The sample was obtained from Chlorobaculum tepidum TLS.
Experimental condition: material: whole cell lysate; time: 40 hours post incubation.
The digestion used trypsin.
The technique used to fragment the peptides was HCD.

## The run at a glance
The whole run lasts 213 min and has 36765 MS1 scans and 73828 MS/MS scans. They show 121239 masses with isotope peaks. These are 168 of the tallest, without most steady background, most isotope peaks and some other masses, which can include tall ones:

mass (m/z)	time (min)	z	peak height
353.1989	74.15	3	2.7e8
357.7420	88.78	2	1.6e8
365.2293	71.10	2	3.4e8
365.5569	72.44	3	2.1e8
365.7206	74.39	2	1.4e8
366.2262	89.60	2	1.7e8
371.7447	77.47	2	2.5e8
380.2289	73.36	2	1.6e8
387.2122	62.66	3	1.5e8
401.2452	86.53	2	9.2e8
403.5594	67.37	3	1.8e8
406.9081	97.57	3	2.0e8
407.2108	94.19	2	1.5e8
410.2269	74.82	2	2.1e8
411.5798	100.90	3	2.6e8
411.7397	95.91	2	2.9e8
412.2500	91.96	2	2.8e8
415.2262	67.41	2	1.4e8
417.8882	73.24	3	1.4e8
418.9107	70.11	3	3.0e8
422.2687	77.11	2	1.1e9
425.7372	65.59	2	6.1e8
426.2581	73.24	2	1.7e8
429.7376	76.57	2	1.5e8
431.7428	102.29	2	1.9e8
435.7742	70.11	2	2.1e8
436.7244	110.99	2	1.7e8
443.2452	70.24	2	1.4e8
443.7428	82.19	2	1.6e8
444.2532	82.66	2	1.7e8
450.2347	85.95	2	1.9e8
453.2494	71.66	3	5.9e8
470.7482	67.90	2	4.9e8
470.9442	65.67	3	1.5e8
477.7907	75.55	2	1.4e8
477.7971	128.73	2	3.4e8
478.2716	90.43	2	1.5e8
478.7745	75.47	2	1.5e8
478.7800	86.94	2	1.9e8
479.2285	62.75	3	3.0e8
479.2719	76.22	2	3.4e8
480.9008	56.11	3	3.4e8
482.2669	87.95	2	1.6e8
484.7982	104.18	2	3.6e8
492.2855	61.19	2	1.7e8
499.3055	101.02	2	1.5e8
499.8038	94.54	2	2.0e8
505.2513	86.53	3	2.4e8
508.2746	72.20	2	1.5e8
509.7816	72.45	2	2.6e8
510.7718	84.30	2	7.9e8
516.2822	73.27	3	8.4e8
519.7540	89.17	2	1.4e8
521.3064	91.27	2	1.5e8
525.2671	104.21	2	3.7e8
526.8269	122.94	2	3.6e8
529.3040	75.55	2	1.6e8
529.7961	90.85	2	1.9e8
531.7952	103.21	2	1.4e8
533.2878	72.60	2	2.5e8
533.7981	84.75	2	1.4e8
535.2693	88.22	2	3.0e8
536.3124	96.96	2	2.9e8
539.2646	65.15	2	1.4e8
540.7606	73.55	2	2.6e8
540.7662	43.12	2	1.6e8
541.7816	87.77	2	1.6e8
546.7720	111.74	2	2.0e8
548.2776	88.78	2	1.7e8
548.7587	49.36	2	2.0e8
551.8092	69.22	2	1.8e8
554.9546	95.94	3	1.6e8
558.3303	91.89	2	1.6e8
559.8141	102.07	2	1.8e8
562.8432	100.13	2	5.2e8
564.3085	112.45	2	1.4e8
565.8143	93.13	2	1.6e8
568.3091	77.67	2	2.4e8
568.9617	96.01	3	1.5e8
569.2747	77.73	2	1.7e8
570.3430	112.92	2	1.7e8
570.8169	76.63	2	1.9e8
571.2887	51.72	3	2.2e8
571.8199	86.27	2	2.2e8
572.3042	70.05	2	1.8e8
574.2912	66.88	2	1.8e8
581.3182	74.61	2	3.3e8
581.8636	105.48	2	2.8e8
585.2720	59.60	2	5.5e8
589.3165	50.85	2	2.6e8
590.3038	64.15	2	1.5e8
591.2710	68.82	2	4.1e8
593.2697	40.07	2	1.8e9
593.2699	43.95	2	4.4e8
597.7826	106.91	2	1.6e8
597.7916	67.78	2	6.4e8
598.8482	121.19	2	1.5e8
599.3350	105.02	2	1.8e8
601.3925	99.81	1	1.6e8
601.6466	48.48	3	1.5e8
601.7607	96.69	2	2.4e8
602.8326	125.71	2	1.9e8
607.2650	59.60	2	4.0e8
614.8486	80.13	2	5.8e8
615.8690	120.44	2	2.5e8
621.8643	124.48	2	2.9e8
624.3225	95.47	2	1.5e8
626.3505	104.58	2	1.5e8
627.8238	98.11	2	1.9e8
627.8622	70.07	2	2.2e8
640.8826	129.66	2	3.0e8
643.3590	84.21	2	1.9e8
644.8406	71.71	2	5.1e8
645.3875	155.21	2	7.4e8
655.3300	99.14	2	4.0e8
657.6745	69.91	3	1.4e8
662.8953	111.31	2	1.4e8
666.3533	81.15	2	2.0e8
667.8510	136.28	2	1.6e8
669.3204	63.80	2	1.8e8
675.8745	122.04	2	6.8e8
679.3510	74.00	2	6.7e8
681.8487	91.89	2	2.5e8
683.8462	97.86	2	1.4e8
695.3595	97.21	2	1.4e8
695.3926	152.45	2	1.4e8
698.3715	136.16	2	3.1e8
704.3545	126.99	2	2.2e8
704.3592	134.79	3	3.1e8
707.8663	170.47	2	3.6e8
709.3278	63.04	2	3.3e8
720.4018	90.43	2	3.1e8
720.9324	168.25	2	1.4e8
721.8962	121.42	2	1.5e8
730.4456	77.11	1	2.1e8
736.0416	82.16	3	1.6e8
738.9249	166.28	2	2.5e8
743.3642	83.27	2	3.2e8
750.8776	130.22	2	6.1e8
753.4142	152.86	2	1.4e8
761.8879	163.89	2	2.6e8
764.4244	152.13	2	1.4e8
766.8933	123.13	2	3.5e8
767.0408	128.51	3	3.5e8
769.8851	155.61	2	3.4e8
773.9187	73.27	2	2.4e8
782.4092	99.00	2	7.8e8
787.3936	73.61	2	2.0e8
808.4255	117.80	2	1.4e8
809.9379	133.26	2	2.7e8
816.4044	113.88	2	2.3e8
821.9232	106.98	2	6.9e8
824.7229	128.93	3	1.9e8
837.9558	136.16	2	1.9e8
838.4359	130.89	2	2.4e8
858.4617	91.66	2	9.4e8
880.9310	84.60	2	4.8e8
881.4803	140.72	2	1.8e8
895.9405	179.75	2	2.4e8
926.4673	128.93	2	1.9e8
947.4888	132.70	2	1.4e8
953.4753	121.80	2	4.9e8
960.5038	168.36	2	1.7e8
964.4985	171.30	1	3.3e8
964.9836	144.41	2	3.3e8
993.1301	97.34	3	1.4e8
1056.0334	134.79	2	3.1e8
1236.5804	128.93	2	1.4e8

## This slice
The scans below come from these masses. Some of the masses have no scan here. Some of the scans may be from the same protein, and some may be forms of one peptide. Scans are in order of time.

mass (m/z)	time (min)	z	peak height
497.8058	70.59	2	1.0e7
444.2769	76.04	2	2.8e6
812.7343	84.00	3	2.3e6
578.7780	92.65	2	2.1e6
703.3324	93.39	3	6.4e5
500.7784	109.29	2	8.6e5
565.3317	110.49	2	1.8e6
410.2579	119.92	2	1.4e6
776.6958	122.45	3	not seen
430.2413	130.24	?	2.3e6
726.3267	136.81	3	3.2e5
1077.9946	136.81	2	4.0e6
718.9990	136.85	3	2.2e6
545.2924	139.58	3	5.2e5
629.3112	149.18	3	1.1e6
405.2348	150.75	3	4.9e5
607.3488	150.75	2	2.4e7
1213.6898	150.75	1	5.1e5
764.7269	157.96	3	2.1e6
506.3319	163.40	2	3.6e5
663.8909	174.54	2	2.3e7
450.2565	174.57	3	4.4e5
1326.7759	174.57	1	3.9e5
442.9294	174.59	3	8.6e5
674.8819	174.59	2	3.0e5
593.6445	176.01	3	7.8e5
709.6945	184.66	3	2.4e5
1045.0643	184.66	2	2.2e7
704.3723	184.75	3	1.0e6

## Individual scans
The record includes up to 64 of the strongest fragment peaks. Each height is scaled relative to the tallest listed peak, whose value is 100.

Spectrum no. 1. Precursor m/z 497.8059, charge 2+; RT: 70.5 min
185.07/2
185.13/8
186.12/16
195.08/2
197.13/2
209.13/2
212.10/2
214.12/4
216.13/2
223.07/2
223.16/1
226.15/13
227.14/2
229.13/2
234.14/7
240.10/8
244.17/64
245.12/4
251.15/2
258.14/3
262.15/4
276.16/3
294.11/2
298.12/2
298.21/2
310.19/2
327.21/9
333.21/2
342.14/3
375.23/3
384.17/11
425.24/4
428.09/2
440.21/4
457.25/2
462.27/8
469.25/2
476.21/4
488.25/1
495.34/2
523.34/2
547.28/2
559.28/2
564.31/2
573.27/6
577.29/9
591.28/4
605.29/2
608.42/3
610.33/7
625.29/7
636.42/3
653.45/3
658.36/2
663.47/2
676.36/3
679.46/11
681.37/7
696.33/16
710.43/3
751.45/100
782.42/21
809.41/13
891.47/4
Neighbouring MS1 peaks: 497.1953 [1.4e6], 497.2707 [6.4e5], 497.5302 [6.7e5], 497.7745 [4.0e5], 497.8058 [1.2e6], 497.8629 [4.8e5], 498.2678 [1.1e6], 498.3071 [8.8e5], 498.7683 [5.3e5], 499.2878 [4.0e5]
Leading candidate: GIRPVIDPK
Probability: 0.95
Other possibilities: none found
Source protein: DUF4438 domain-containing protein (CT1979, Q8KB19)
Assignments:
- internal PV, 197.13
- y2-H2O, 226.15
- y2-NH3, 227.14
- y2, 244.17
- b3-NH3, 310.19
- b3, 327.21
- internal PVID, 425.24
- a5, 495.34
- b5, 523.34
- a6, 608.42
- b6, 636.42
- b7, 751.45
Likely also present: AIIAESYAR, charge 2, m/z 497.27; its peaks: b2 185.13, b3 298.21, y5 625.29, y6 696.33, y7 809.41

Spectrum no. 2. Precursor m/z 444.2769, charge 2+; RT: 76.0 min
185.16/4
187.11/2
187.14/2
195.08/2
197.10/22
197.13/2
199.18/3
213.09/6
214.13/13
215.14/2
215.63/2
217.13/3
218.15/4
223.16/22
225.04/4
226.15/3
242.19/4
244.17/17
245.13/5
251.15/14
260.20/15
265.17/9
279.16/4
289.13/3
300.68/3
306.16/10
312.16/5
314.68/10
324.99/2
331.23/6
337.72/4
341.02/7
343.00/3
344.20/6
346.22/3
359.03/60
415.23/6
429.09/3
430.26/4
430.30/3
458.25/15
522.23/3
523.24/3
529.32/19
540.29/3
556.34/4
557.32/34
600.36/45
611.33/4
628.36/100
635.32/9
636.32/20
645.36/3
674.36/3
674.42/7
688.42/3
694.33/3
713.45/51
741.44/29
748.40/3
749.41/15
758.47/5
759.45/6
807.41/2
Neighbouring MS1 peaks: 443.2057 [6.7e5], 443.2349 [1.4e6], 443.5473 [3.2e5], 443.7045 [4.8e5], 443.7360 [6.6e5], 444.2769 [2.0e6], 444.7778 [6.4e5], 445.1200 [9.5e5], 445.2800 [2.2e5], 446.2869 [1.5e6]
Leading candidate: GRPFVALK
Probability: 0.99
Other possibilities: none found
Source protein: Riboflavin biosynthesis protein RibD (ribD, Q8KEE2)
Assignments:
- b2-NH3, 197.10
- b2, 214.13
- y2-H2O, 242.19
- y2, 260.20
- b5^2+, 279.16
- b6^2+, 314.68
- y3, 331.23
- y6^2+, 337.72
- internal PFV, 344.20
- internal PFVA, 415.23
- a4, 430.26
- y4, 430.30
- b4, 458.25
- a5, 529.32
- b5-NH3, 540.29
- b5, 557.32
- a6, 600.36
- b6-NH3, 611.33
- b6, 628.36
- y6, 674.42
- a7, 713.45
- b7, 741.44

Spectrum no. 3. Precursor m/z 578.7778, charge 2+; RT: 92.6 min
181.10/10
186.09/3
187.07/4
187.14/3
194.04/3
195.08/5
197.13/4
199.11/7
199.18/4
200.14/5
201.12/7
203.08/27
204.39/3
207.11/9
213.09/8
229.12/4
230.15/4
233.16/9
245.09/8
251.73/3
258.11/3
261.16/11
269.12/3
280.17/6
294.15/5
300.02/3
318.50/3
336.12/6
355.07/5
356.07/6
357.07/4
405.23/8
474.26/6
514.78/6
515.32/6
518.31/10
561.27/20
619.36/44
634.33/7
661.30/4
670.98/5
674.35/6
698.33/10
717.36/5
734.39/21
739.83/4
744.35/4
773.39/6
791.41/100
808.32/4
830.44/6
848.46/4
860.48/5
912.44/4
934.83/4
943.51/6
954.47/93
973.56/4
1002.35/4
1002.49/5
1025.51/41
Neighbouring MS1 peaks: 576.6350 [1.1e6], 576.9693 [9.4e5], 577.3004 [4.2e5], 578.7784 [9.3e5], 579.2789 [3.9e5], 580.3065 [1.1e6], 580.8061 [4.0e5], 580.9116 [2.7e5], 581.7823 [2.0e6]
Leading candidate: MAYGDTIMVR
Probability: 0.99
Other possibilities: none found
Source protein: DUF4438 domain-containing protein (CT1979, Q8KB19)
Assignments:
- b2, 203.08
- internal YGD, 336.12
- y3, 405.23
- y4, 518.31
- y5, 619.36
- y6-NH3, 717.36
- y6, 734.39
- y7-H2O, 773.39
- y7, 791.41
- y8, 954.47
- y9, 1025.51

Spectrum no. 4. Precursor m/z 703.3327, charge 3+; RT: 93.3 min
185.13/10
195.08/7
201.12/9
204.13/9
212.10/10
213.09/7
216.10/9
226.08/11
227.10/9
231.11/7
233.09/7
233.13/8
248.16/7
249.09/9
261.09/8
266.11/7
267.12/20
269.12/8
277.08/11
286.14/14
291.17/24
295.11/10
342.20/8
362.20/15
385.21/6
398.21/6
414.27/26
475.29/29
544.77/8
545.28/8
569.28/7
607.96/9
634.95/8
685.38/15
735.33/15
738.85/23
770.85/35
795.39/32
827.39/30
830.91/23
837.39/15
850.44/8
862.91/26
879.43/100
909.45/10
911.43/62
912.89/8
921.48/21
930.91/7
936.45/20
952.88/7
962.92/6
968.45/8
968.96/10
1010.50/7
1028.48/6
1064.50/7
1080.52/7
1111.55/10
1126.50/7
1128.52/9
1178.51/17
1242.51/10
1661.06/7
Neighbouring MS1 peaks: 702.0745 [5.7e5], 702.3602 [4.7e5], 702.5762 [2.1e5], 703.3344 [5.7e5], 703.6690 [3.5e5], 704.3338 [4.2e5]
Leading candidate: ATNPALAARPEDETYM(+15.99)WR
Probability: 0.90
Other possibilities: none found
Source protein: Riboflavin biosynthesis protein RibD (ribD, Q8KEE2)
Assignments:
- b3-H2O, 269.12
- y15^3+, 607.96
- y11^2+, 735.33
- y12-CH4SO^2+, 738.85
- y12^2+, 770.85
- y13-CH4SO^2+, 795.39
- y13^2+, 827.39
- y14-CH4SO^2+, 830.91
- y6-CH4SO, 837.39
- y14^2+, 862.91
- y15-CH4SO^2+, 879.43
- y15^2+, 911.43
- y16-CH4SO^2+, 936.45
- y16^2+, 968.45
- y9-CH4SO, 1178.51
- y9, 1242.51

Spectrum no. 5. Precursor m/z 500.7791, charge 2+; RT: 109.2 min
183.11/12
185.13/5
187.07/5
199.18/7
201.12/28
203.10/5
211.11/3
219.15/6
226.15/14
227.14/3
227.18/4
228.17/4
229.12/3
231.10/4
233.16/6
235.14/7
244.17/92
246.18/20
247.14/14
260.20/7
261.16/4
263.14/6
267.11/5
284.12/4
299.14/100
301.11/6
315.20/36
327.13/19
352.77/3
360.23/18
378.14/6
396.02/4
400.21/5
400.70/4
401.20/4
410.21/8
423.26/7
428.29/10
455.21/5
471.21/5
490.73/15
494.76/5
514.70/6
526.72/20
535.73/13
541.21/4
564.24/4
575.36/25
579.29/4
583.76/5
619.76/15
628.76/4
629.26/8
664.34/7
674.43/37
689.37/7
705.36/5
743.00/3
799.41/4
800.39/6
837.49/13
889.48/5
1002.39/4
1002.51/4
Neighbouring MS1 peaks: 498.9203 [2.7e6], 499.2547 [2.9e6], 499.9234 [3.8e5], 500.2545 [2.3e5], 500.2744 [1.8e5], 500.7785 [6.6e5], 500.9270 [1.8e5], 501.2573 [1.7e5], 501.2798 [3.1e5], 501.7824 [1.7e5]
Leading candidate: YYVFIAPK
Probability: 0.99
Other possibilities: none found
Source protein: Riboflavin biosynthesis protein RibD (ribD, Q8KEE2)
Assignments:
- internal IA, 185.13
- internal VF-CO, 219.15
- y2-H2O, 226.15
- y2-NH3, 227.14
- internal FI-CO, 233.16
- internal YV-CO, 235.14
- y2, 244.17
- internal VF, 247.14
- internal FI, 261.16
- internal YV, 263.14
- a2, 299.14
- y3, 315.20
- b2, 327.13
- internal VFI, 360.23
- internal YVF, 410.21
- y4, 428.29
- y5, 575.36
- y6, 674.43
- y7, 837.49

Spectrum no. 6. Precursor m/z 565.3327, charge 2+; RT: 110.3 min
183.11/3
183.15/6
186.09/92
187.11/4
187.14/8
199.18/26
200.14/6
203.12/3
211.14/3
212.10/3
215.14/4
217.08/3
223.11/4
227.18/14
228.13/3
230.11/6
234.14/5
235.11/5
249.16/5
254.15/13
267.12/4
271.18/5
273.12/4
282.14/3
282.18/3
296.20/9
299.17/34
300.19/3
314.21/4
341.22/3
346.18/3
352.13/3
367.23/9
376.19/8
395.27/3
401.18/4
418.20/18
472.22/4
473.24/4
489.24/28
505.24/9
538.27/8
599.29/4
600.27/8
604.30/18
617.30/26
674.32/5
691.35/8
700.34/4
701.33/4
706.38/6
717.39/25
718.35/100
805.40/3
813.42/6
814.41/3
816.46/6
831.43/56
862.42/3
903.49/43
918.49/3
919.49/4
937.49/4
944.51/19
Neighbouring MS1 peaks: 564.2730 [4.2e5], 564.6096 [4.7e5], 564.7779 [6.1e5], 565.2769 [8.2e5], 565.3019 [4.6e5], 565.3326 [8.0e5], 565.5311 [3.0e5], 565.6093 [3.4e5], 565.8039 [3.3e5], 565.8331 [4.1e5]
Leading candidate: LLSVLVEGGSR
Probability: 0.99
Other possibilities: none found
Source protein: Riboflavin biosynthesis protein RibD (ribD, Q8KEE2)
Assignments:
- a2, 199.18
- b2, 227.18
- internal LSV-H2O, 282.18
- b3-H2O, 296.20
- internal LSV, 300.19
- b3, 314.21
- y4, 376.19
- b4-H2O, 395.27
- y5, 505.24
- y6, 604.30
- y7, 717.39
- y8, 816.46
- y9, 903.49

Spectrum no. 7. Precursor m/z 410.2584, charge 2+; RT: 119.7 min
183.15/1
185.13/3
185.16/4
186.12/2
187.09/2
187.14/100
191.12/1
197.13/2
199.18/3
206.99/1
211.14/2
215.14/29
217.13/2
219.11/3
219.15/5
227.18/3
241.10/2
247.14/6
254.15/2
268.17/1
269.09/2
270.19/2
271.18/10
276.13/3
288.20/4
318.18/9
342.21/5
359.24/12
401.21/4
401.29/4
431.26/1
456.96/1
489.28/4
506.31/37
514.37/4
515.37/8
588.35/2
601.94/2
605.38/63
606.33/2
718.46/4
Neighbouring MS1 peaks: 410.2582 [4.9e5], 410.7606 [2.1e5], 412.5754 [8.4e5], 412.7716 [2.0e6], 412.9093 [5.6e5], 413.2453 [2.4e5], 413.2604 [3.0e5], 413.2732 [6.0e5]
Leading candidate: TLVFALR
Probability: 0.99
Other possibilities: none found
Source protein: Riboflavin biosynthesis protein RibD (ribD, Q8KEE2)
Assignments:
- internal AL, 185.13
- a2, 187.14
- internal FA-CO, 191.12
- b2-H2O, 197.13
- b2, 215.14
- internal FA, 219.11
- internal VF-CO, 219.15
- internal VF, 247.14
- y2-H2O, 270.19
- y2-NH3, 271.18
- y2, 288.20
- internal VFA, 318.18
- y3-NH3, 342.21
- y3, 359.24
- internal LVFA, 431.26
- y4-NH3, 489.28
- y4, 506.31
- y5-NH3, 588.35
- y5, 605.38
- y6, 718.46

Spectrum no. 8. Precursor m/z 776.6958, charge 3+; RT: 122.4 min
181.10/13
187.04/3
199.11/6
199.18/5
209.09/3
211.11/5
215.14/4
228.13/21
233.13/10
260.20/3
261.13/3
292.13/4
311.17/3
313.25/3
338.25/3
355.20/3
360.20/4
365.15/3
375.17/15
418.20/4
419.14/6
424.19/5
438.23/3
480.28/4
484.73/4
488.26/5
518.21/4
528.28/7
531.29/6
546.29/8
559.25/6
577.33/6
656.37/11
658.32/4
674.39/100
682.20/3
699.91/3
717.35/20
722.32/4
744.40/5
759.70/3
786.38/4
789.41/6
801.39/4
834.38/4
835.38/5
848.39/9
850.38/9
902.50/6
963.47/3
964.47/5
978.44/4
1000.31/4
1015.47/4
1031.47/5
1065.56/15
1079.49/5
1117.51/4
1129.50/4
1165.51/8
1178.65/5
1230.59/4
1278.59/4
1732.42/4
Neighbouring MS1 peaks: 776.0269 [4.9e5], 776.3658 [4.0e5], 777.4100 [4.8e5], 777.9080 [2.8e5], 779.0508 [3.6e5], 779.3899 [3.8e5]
Leading candidate: M(+15.99)LFHNQTIDFTM(+15.99)LATNENR
Probability: 0.90
Other possibilities: none found
Source protein: DUF4438 domain-containing protein (CT1979, Q8KB19)
Assignments:
- a2, 233.13
- b2, 261.13
- y3, 418.20
- b14^2+, 848.39
Likely also present: VQM(+15.99)IYIDPPYGIK, charge 2, m/z 776.91; its peaks: b2 228.13, y2 260.20, b3 375.17, y4 480.28, y5 577.33, y6 674.39, y7 789.41, y8 902.50, y9 1065.56, y10 1178.65

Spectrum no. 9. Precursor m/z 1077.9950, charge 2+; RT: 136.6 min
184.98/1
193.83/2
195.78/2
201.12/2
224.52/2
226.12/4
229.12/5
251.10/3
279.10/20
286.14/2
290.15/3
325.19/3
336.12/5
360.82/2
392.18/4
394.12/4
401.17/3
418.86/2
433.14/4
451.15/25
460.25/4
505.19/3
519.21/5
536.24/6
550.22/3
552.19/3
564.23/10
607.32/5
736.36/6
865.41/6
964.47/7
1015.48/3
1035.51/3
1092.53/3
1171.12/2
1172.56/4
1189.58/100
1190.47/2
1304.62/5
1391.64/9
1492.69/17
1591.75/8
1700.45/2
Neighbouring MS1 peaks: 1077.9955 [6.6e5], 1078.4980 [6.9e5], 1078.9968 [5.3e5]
Leading candidate: GDYDIVTSDPGAVEEFGLDR
Probability: 0.99
Other possibilities: none found
Source protein: DUF4438 domain-containing protein (CT1979, Q8KB19)
Assignments:
- internal VT, 201.12
- internal PGA, 226.12
- internal DI, 229.12
- internal DY-CO, 251.10
- internal DY, 279.10
- internal GLD, 286.14
- y2, 290.15
- internal PGAV, 325.19
- b3, 336.12
- internal YDI, 392.18
- internal DYD, 394.12
- internal TSDP, 401.17
- b4-H2O, 433.14
- b4, 451.15
- y4, 460.25
- a5, 536.24
- b5, 564.23
- y5, 607.32
- y6, 736.36
- y7, 865.41
- y8, 964.47
- y9, 1035.51
- y10, 1092.53
- y11-NH3, 1172.56
- y11, 1189.58
- y12, 1304.62
- y13, 1391.64
- y14, 1492.69
- y15, 1591.75

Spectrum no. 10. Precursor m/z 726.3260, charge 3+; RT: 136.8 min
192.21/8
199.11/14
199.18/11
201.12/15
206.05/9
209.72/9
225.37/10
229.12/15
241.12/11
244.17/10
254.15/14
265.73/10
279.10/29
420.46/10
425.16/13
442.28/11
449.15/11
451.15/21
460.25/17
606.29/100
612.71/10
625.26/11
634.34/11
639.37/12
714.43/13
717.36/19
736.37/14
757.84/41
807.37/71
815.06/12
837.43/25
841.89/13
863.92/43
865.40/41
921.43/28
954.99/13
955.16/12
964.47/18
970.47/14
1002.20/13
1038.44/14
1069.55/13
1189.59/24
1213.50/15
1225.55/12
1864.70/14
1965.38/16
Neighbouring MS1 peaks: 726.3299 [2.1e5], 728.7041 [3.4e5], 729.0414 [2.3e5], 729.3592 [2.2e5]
Leading candidate: GDYDIVTSDPGAVEEFGLDR plus a sodium ion in place of a proton (+21.982 Da), site not determined
Probability: 0.40
Other possibilities: none found
Source protein: DUF4438 domain-containing protein (CT1979, Q8KB19), if the peptide is right
Assignments:
- internal VTSD(+21.98), 425.16
- b4, 451.15
- y4, 460.25
- y6, 736.37
- y14^2+, 757.84
- y15^2+, 807.37
- y16^2+, 863.92
- y7, 865.40
- y17^2+, 921.43
- y8, 964.47
- y11, 1189.59
- b12, 1213.50

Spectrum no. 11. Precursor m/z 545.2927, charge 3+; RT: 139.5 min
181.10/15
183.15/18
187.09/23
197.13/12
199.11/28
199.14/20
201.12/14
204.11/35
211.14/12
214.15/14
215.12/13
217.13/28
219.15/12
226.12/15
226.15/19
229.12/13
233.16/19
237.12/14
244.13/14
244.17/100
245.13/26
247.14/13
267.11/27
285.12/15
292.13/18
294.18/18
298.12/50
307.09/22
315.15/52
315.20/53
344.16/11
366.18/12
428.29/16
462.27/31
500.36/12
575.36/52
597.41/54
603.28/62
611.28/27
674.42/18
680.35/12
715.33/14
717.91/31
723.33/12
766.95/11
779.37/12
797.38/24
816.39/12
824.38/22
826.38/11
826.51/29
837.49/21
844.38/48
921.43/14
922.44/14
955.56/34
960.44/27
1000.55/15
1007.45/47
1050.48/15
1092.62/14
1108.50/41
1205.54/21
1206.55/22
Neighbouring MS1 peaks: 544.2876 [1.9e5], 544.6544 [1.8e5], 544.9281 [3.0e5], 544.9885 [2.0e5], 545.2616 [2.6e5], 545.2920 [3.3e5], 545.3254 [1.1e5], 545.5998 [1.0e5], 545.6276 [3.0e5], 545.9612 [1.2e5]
Compared with scan 5, the neutral mass is about 633.31 Da heavier. Recurring here: scan 5's y2, y3, y4, y5, y6 and y7. Moved by the same mass: that scan's b2 to 960.44 (b8 here).
Leading candidate: SGFVDKYYVFIAPK
Probability: 0.99
Other possibilities: none found
Source protein: Riboflavin biosynthesis protein RibD (ribD, Q8KEE2)
Assignments:
- y2-H2O, 226.15
- y2, 244.17
- b3, 292.13
- y3, 315.20
- y4, 428.29
- y5, 575.36
- y6, 674.42
- b7-H2O, 779.37
- b7, 797.38
- y7, 837.49
- b8, 960.44
- y8, 1000.55
Likely also present: VVDLLHETQPLVLR, charge 3, m/z 544.65; its peaks: b2 199.14, y4 500.36, y5 597.41, y7 826.51, y8 955.56, y9 1092.62

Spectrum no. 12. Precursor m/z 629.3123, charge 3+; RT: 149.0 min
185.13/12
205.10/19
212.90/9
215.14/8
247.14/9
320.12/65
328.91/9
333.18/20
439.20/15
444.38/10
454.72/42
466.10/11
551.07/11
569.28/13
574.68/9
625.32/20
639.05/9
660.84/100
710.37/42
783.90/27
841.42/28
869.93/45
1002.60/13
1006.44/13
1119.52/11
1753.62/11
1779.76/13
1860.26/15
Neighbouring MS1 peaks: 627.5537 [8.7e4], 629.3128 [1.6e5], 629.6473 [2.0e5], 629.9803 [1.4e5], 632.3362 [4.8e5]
Leading candidate: FGDFVALLDQDNRYGR
Probability: 0.99
Other possibilities: none found
Source protein: DUF4438 domain-containing protein (CT1979, Q8KB19)
Assignments:
- internal AL, 185.13
- b2, 205.10
- internal FV, 247.14
- b3, 320.12
- y5^2+, 333.18
- y7^2+, 454.72
- y10^2+, 625.32
- y11^2+, 660.84
- y12^2+, 710.37
- y13^2+, 783.90
- y14^2+, 841.42
- y15^2+, 869.93
- y8-NH3, 1006.44
- y9-NH3, 1119.52

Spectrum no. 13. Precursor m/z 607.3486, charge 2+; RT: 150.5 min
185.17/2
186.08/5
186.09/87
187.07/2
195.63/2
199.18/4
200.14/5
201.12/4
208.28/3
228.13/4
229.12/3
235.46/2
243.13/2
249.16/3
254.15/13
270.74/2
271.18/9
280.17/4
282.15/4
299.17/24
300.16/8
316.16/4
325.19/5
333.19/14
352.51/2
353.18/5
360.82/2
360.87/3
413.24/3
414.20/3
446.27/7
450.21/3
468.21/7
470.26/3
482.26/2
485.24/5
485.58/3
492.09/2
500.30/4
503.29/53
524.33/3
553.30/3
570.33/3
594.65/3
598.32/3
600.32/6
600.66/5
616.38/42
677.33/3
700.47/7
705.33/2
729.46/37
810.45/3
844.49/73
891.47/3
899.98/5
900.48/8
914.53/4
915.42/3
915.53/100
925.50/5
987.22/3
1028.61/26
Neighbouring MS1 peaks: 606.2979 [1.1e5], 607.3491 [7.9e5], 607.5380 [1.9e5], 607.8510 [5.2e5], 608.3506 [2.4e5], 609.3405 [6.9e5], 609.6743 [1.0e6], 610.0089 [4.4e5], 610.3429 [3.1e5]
Leading candidate: ANIADLLGIGTR
Probability: 0.99
Other possibilities: none found
Source protein: DUF4438 domain-containing protein (CT1979, Q8KB19)
Assignments:
- b2, 186.09
- internal AD, 187.07
- internal NI-CO, 200.14
- internal DL-CO, 201.12
- internal NI, 228.13
- internal DL, 229.12
- a3, 271.18
- b3-NH3, 282.15
- b3, 299.17
- internal IAD, 300.16
- y3-NH3, 316.16
- y3, 333.19
- b4-NH3, 353.18
- internal IADL, 413.24
- internal NIAD, 414.20
- y4, 446.27
- b5-NH3, 468.21
- b5, 485.24
- y5, 503.29
- a6, 570.33
- b6, 598.32
- y6, 616.38
- y7, 729.46
- y8, 844.49
- y9, 915.53
- y10, 1028.61

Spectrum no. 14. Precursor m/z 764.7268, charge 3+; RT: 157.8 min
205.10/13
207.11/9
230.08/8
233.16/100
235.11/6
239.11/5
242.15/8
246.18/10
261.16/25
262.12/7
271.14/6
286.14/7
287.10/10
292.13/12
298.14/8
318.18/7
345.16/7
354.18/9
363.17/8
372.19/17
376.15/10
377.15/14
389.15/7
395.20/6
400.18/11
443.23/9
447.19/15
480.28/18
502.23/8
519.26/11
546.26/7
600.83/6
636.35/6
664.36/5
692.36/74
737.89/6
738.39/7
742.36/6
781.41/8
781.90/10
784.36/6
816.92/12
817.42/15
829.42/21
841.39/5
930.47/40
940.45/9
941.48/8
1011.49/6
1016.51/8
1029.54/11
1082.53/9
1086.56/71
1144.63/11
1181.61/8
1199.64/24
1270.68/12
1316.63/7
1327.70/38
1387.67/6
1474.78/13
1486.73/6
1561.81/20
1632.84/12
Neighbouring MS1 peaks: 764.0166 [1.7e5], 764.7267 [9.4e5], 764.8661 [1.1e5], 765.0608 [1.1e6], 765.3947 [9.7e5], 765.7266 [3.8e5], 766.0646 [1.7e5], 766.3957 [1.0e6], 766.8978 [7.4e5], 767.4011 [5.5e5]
Leading candidate: LFGGDGLASFGALGVTHPDYAVK
Probability: 0.99
Other possibilities: none found
Source protein: Riboflavin biosynthesis protein RibD (ribD, Q8KEE2)
Assignments:
- internal FG, 205.10
- internal SF-CO, 207.11
- internal GGD, 230.08
- a2, 233.16
- internal SF, 235.11
- internal TH, 239.11
- internal GLA, 242.15
- y2, 246.18
- b2, 261.16
- internal FGG, 262.12
- internal DGL, 286.14
- internal GGDG, 287.10
- internal SFG, 292.13
- b3, 318.18
- internal ASFG, 363.17
- internal PDY, 376.15
- internal FGGD, 377.15
- internal GVTH, 395.20
- internal PDYA, 447.19
- y4, 480.28
- internal PDYAV, 546.26
- y13^2+, 664.36
- y6, 692.36
- y14^2+, 737.89
- y14^2+ iso1, 738.39
- y15^2+, 781.41
- y15^2+ iso1, 781.90
- y16^2+, 816.92
- y16^2+ iso1, 817.42
- y7, 829.42
- y8, 930.47
- y21^2+, 1016.51
- y9, 1029.54
- y10, 1086.56
- y11, 1199.64
- y12, 1270.68
- y13, 1327.70
- y14, 1474.78
- y15, 1561.81
- y16, 1632.84

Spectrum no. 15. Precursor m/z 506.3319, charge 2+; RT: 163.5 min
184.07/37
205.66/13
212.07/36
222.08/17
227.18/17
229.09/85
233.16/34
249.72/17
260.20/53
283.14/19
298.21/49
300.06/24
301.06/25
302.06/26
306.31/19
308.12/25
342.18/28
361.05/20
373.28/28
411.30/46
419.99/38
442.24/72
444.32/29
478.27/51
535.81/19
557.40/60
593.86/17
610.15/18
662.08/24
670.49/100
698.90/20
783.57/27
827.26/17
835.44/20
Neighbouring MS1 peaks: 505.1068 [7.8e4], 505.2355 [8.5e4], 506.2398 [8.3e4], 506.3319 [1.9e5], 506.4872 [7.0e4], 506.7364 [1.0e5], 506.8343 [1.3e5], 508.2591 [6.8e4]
Leading candidate: unknown

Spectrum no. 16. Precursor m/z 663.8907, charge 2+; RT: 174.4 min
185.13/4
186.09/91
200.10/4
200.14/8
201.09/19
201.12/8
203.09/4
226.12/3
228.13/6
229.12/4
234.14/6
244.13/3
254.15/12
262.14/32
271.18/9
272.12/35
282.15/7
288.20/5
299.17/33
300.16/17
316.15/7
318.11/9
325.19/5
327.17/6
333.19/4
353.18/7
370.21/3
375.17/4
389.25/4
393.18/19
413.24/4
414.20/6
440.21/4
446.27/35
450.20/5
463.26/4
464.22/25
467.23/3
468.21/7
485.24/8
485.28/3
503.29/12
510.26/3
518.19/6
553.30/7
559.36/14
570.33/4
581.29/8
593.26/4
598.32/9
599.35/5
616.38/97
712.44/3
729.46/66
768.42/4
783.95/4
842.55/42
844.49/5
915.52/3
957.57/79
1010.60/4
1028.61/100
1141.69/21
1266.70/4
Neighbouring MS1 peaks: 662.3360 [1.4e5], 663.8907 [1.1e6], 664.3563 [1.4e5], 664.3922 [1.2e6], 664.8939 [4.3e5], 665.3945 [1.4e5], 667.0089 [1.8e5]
Compared with scan 13, the neutral mass is about 113.08 Da heavier. The peaks in common include that scan's b2, b3, b5 and b6. Moved by the same mass: scan 13's y3 to 446.27 (y4 here), y4 to 559.36 (y5 here), y5 to 616.38 (y6 here), y6 to 729.46 (y7 here), y7 to 842.55 (y8 here).
Leading candidate: ANIADLLGIGTRL
Probability: 0.99
Other possibilities: none found
Source protein: DUF4438 domain-containing protein (CT1979, Q8KB19)
Assignments:
- internal IA, 185.13
- b2, 186.09
- internal NI-CO, 200.14
- internal DL-CO, 201.12
- internal NI, 228.13
- internal DL, 229.12
- a3, 271.18
- b3-NH3, 282.15
- y2, 288.20
- b3, 299.17
- internal IAD, 300.16
- b4-NH3, 353.18
- b4, 370.21
- y3, 389.25
- internal IADL, 413.24
- internal NIAD, 414.20
- y4, 446.27
- b5-H2O, 467.23
- b5-NH3, 468.21
- b5, 485.24
- y5, 559.36
- a6, 570.33
- b6-NH3, 581.29
- b6, 598.32
- y6-NH3, 599.35
- y6, 616.38
- y7-NH3, 712.44
- y7, 729.46
- b8, 768.42
- y8, 842.55
- y9, 957.57
- y10-H2O, 1010.60
- y10, 1028.61
- y11, 1141.69

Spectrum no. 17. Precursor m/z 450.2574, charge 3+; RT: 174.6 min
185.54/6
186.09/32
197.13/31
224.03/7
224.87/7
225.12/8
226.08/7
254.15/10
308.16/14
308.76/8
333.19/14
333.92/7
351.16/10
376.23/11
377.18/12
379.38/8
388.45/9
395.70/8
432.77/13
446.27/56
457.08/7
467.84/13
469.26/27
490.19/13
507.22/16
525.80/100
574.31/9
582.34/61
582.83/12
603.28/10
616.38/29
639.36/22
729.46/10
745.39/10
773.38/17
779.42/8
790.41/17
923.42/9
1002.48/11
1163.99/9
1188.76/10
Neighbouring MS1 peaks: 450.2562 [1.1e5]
Relative to scan 16, the neutral mass is about 21.98 Da heavier. Shared peaks include scan 16's b2, y4, y6 and y7. Shifted by that mass: scan 16's b5 to 507.22, b8 to 790.41.
Leading candidate: ANIADLLGIGTRL and a sodium ion in place of a proton (+21.982 Da), position not fixed by the fragments
Probability: 0.90
Other possibilities: none found
Source protein: DUF4438 domain-containing protein (CT1979, Q8KB19)
Assignments:
- b2, 186.09
- y4, 446.27
- b5-NH3, 490.19
- b5, 507.22
- y10^2+, 525.80
- y11^2+, 582.34
- b6-NH3, 603.28
- y6, 616.38
- y12^2+, 639.36
- y7, 729.46
- b8-NH3, 773.38
- b8, 790.41

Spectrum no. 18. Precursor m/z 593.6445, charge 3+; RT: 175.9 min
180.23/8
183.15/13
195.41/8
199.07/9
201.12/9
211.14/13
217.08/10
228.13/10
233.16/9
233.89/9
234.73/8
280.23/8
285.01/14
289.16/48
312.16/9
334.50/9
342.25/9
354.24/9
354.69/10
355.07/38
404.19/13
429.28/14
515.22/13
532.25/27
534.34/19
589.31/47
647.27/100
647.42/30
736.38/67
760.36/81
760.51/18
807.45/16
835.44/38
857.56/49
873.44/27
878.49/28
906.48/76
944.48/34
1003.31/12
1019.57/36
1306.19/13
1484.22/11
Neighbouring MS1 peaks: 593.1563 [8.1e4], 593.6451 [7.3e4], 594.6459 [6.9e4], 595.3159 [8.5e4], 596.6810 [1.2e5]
Leading candidate: IRFGDFVALLDQDNR
Probability: 0.99
Other possibilities: none found
Source protein: DUF4438 domain-containing protein (CT1979, Q8KB19)
Assignments:
- y2, 289.16
- y3, 404.19
- y4-NH3, 515.22
- y4, 532.25
- b5, 589.31
- y5, 647.27
- b6, 736.38
- y6, 760.36
- a7, 807.45
- b7, 835.44
- y7, 873.44
- a8, 878.49
- b8, 906.48
- y8, 944.48
- b9, 1019.57

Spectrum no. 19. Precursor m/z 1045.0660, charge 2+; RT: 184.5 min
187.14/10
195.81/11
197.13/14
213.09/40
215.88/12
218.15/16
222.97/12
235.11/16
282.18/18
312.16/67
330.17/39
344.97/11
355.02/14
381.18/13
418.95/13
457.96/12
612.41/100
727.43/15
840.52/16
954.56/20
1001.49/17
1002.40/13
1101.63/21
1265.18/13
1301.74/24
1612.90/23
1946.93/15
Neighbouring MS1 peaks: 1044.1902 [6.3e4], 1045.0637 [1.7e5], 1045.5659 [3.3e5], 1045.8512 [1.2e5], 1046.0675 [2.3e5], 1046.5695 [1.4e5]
Leading candidate: LTDFPDVSLFNLDPALLAK
Probability: 0.99
Other possibilities: none found
Source protein: DUF4438 domain-containing protein (CT1979, Q8KB19)
Assignments:
- a2, 187.14
- b2-H2O, 197.13
- internal PD, 213.09
- y2, 218.15
- internal PAL, 282.18
- b3-H2O, 312.16
- b3, 330.17
- y6, 612.41
- y7, 727.43
- y8, 840.52
- y9, 954.56
- y10, 1101.63
- y12, 1301.74
- y15, 1612.90

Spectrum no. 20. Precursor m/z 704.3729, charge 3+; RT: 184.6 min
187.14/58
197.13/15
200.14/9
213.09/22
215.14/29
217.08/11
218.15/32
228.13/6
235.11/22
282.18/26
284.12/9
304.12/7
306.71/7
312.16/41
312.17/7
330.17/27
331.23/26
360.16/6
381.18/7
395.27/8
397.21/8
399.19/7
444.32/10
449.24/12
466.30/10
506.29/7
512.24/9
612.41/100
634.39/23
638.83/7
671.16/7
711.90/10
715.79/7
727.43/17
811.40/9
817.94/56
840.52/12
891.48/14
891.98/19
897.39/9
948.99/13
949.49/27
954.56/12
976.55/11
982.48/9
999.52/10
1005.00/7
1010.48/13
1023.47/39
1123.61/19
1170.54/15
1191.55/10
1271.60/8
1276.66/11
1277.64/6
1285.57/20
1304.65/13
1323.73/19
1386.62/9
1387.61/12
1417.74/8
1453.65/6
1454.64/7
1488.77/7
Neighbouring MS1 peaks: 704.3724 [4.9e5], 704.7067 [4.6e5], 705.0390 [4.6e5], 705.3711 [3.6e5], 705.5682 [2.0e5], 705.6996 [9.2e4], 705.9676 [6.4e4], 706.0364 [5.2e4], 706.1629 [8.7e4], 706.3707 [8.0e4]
Leading candidate: unknown

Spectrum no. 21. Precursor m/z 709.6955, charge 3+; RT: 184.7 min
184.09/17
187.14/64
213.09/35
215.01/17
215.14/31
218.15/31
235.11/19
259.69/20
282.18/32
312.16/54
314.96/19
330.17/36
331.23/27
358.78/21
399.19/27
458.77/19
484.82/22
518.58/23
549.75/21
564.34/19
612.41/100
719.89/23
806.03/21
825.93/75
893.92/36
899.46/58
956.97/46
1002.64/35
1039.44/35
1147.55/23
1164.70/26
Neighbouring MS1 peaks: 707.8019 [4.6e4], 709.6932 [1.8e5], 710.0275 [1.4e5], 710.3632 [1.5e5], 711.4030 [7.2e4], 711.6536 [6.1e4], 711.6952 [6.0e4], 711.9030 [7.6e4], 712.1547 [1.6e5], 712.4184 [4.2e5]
Leading candidate: LTDFPDVSLFNLDPALLAK plus a calcium ion in place of two protons (+37.947 Da), site not determined
Probability: 0.40
Other possibilities: none found
Source protein: DUF4438 domain-containing protein (CT1979, Q8KB19), if the peptide is right
Assignments:
- a2, 187.14
- internal PD, 213.09
- b2, 215.14
- y2, 218.15
- internal PAL, 282.18
- b3-H2O, 312.16
- b3, 330.17
- y3, 331.23
- internal PDVS, 399.19
- y6, 612.41
- y13^2+, 719.89
- y15^2+, 825.93
- y16^2+, 899.46
- y17^2+, 956.97

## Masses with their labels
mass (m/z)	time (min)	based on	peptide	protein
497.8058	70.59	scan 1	GIRPVIDPK	DUF4438 domain-containing protein (Q8KB19)
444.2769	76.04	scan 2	GRPFVALK	ribD
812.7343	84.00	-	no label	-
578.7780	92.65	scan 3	MAYGDTIMVR	DUF4438 domain-containing protein (Q8KB19)
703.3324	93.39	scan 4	ATNPALAARPEDETYM(+15.99)WR	ribD
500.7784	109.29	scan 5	YYVFIAPK	ribD
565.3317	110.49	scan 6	LLSVLVEGGSR	ribD
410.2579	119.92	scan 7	TLVFALR	ribD
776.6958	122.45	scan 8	M(+15.99)LFHNQTIDFTM(+15.99)LATNENR	DUF4438 domain-containing protein (Q8KB19)
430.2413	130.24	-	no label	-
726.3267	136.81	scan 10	GDYDIVTSDPGAVEEFGLDR + a sodium ion in place of a proton (+21.982 Da) (site open) (only a guess)	DUF4438 domain-containing protein (Q8KB19), if the peptide is right
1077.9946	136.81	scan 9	GDYDIVTSDPGAVEEFGLDR	DUF4438 domain-containing protein (Q8KB19)
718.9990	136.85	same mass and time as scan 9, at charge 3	GDYDIVTSDPGAVEEFGLDR	DUF4438 domain-containing protein (Q8KB19)
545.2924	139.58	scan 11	SGFVDKYYVFIAPK	ribD
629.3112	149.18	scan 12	FGDFVALLDQDNRYGR	DUF4438 domain-containing protein (Q8KB19)
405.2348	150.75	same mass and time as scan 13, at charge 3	ANIADLLGIGTR	DUF4438 domain-containing protein (Q8KB19)
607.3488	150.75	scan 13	ANIADLLGIGTR	DUF4438 domain-containing protein (Q8KB19)
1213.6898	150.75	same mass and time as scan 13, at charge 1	ANIADLLGIGTR	DUF4438 domain-containing protein (Q8KB19)
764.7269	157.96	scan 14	LFGGDGLASFGALGVTHPDYAVK	ribD
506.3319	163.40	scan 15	no label	-
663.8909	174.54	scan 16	ANIADLLGIGTRL	DUF4438 domain-containing protein (Q8KB19)
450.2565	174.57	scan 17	ANIADLLGIGTRL and a sodium ion in place of a proton (+21.982 Da), position not fixed by the fragments	DUF4438 domain-containing protein (Q8KB19)
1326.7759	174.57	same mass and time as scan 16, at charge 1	ANIADLLGIGTRL	DUF4438 domain-containing protein (Q8KB19)
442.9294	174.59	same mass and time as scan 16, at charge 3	ANIADLLGIGTRL	DUF4438 domain-containing protein (Q8KB19)
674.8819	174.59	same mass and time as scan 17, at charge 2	ANIADLLGIGTRL + a sodium ion in place of a proton (+21.982 Da) (site open)	DUF4438 domain-containing protein (Q8KB19)
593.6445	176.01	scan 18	IRFGDFVALLDQDNR	DUF4438 domain-containing protein (Q8KB19)
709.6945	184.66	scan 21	LTDFPDVSLFNLDPALLAK + a calcium ion in place of two protons (+37.947 Da) (site open) (only a guess)	DUF4438 domain-containing protein (Q8KB19), if the peptide is right
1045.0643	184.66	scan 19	LTDFPDVSLFNLDPALLAK	DUF4438 domain-containing protein (Q8KB19)
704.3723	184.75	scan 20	no label	-

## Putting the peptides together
- Scans 1, 3, 8, 9, 12, 13, 16, 17, 18 and 19: 9 peptides of DUF4438 domain-containing protein (CT1979, Q8KB19). These scans cover residues 1-19, 140-149, 157-175, 211-248 and 284-305 of its 305 residues. Scans 10 and 21 may belong here too.
- Scans 2, 4, 5, 6, 7, 11 and 14: 7 peptides of Riboflavin biosynthesis protein RibD (ribD, Q8KEE2). These scans cover residues 2-19, 157-164, 250-256, 298-308 and 316-352 of its 373 residues.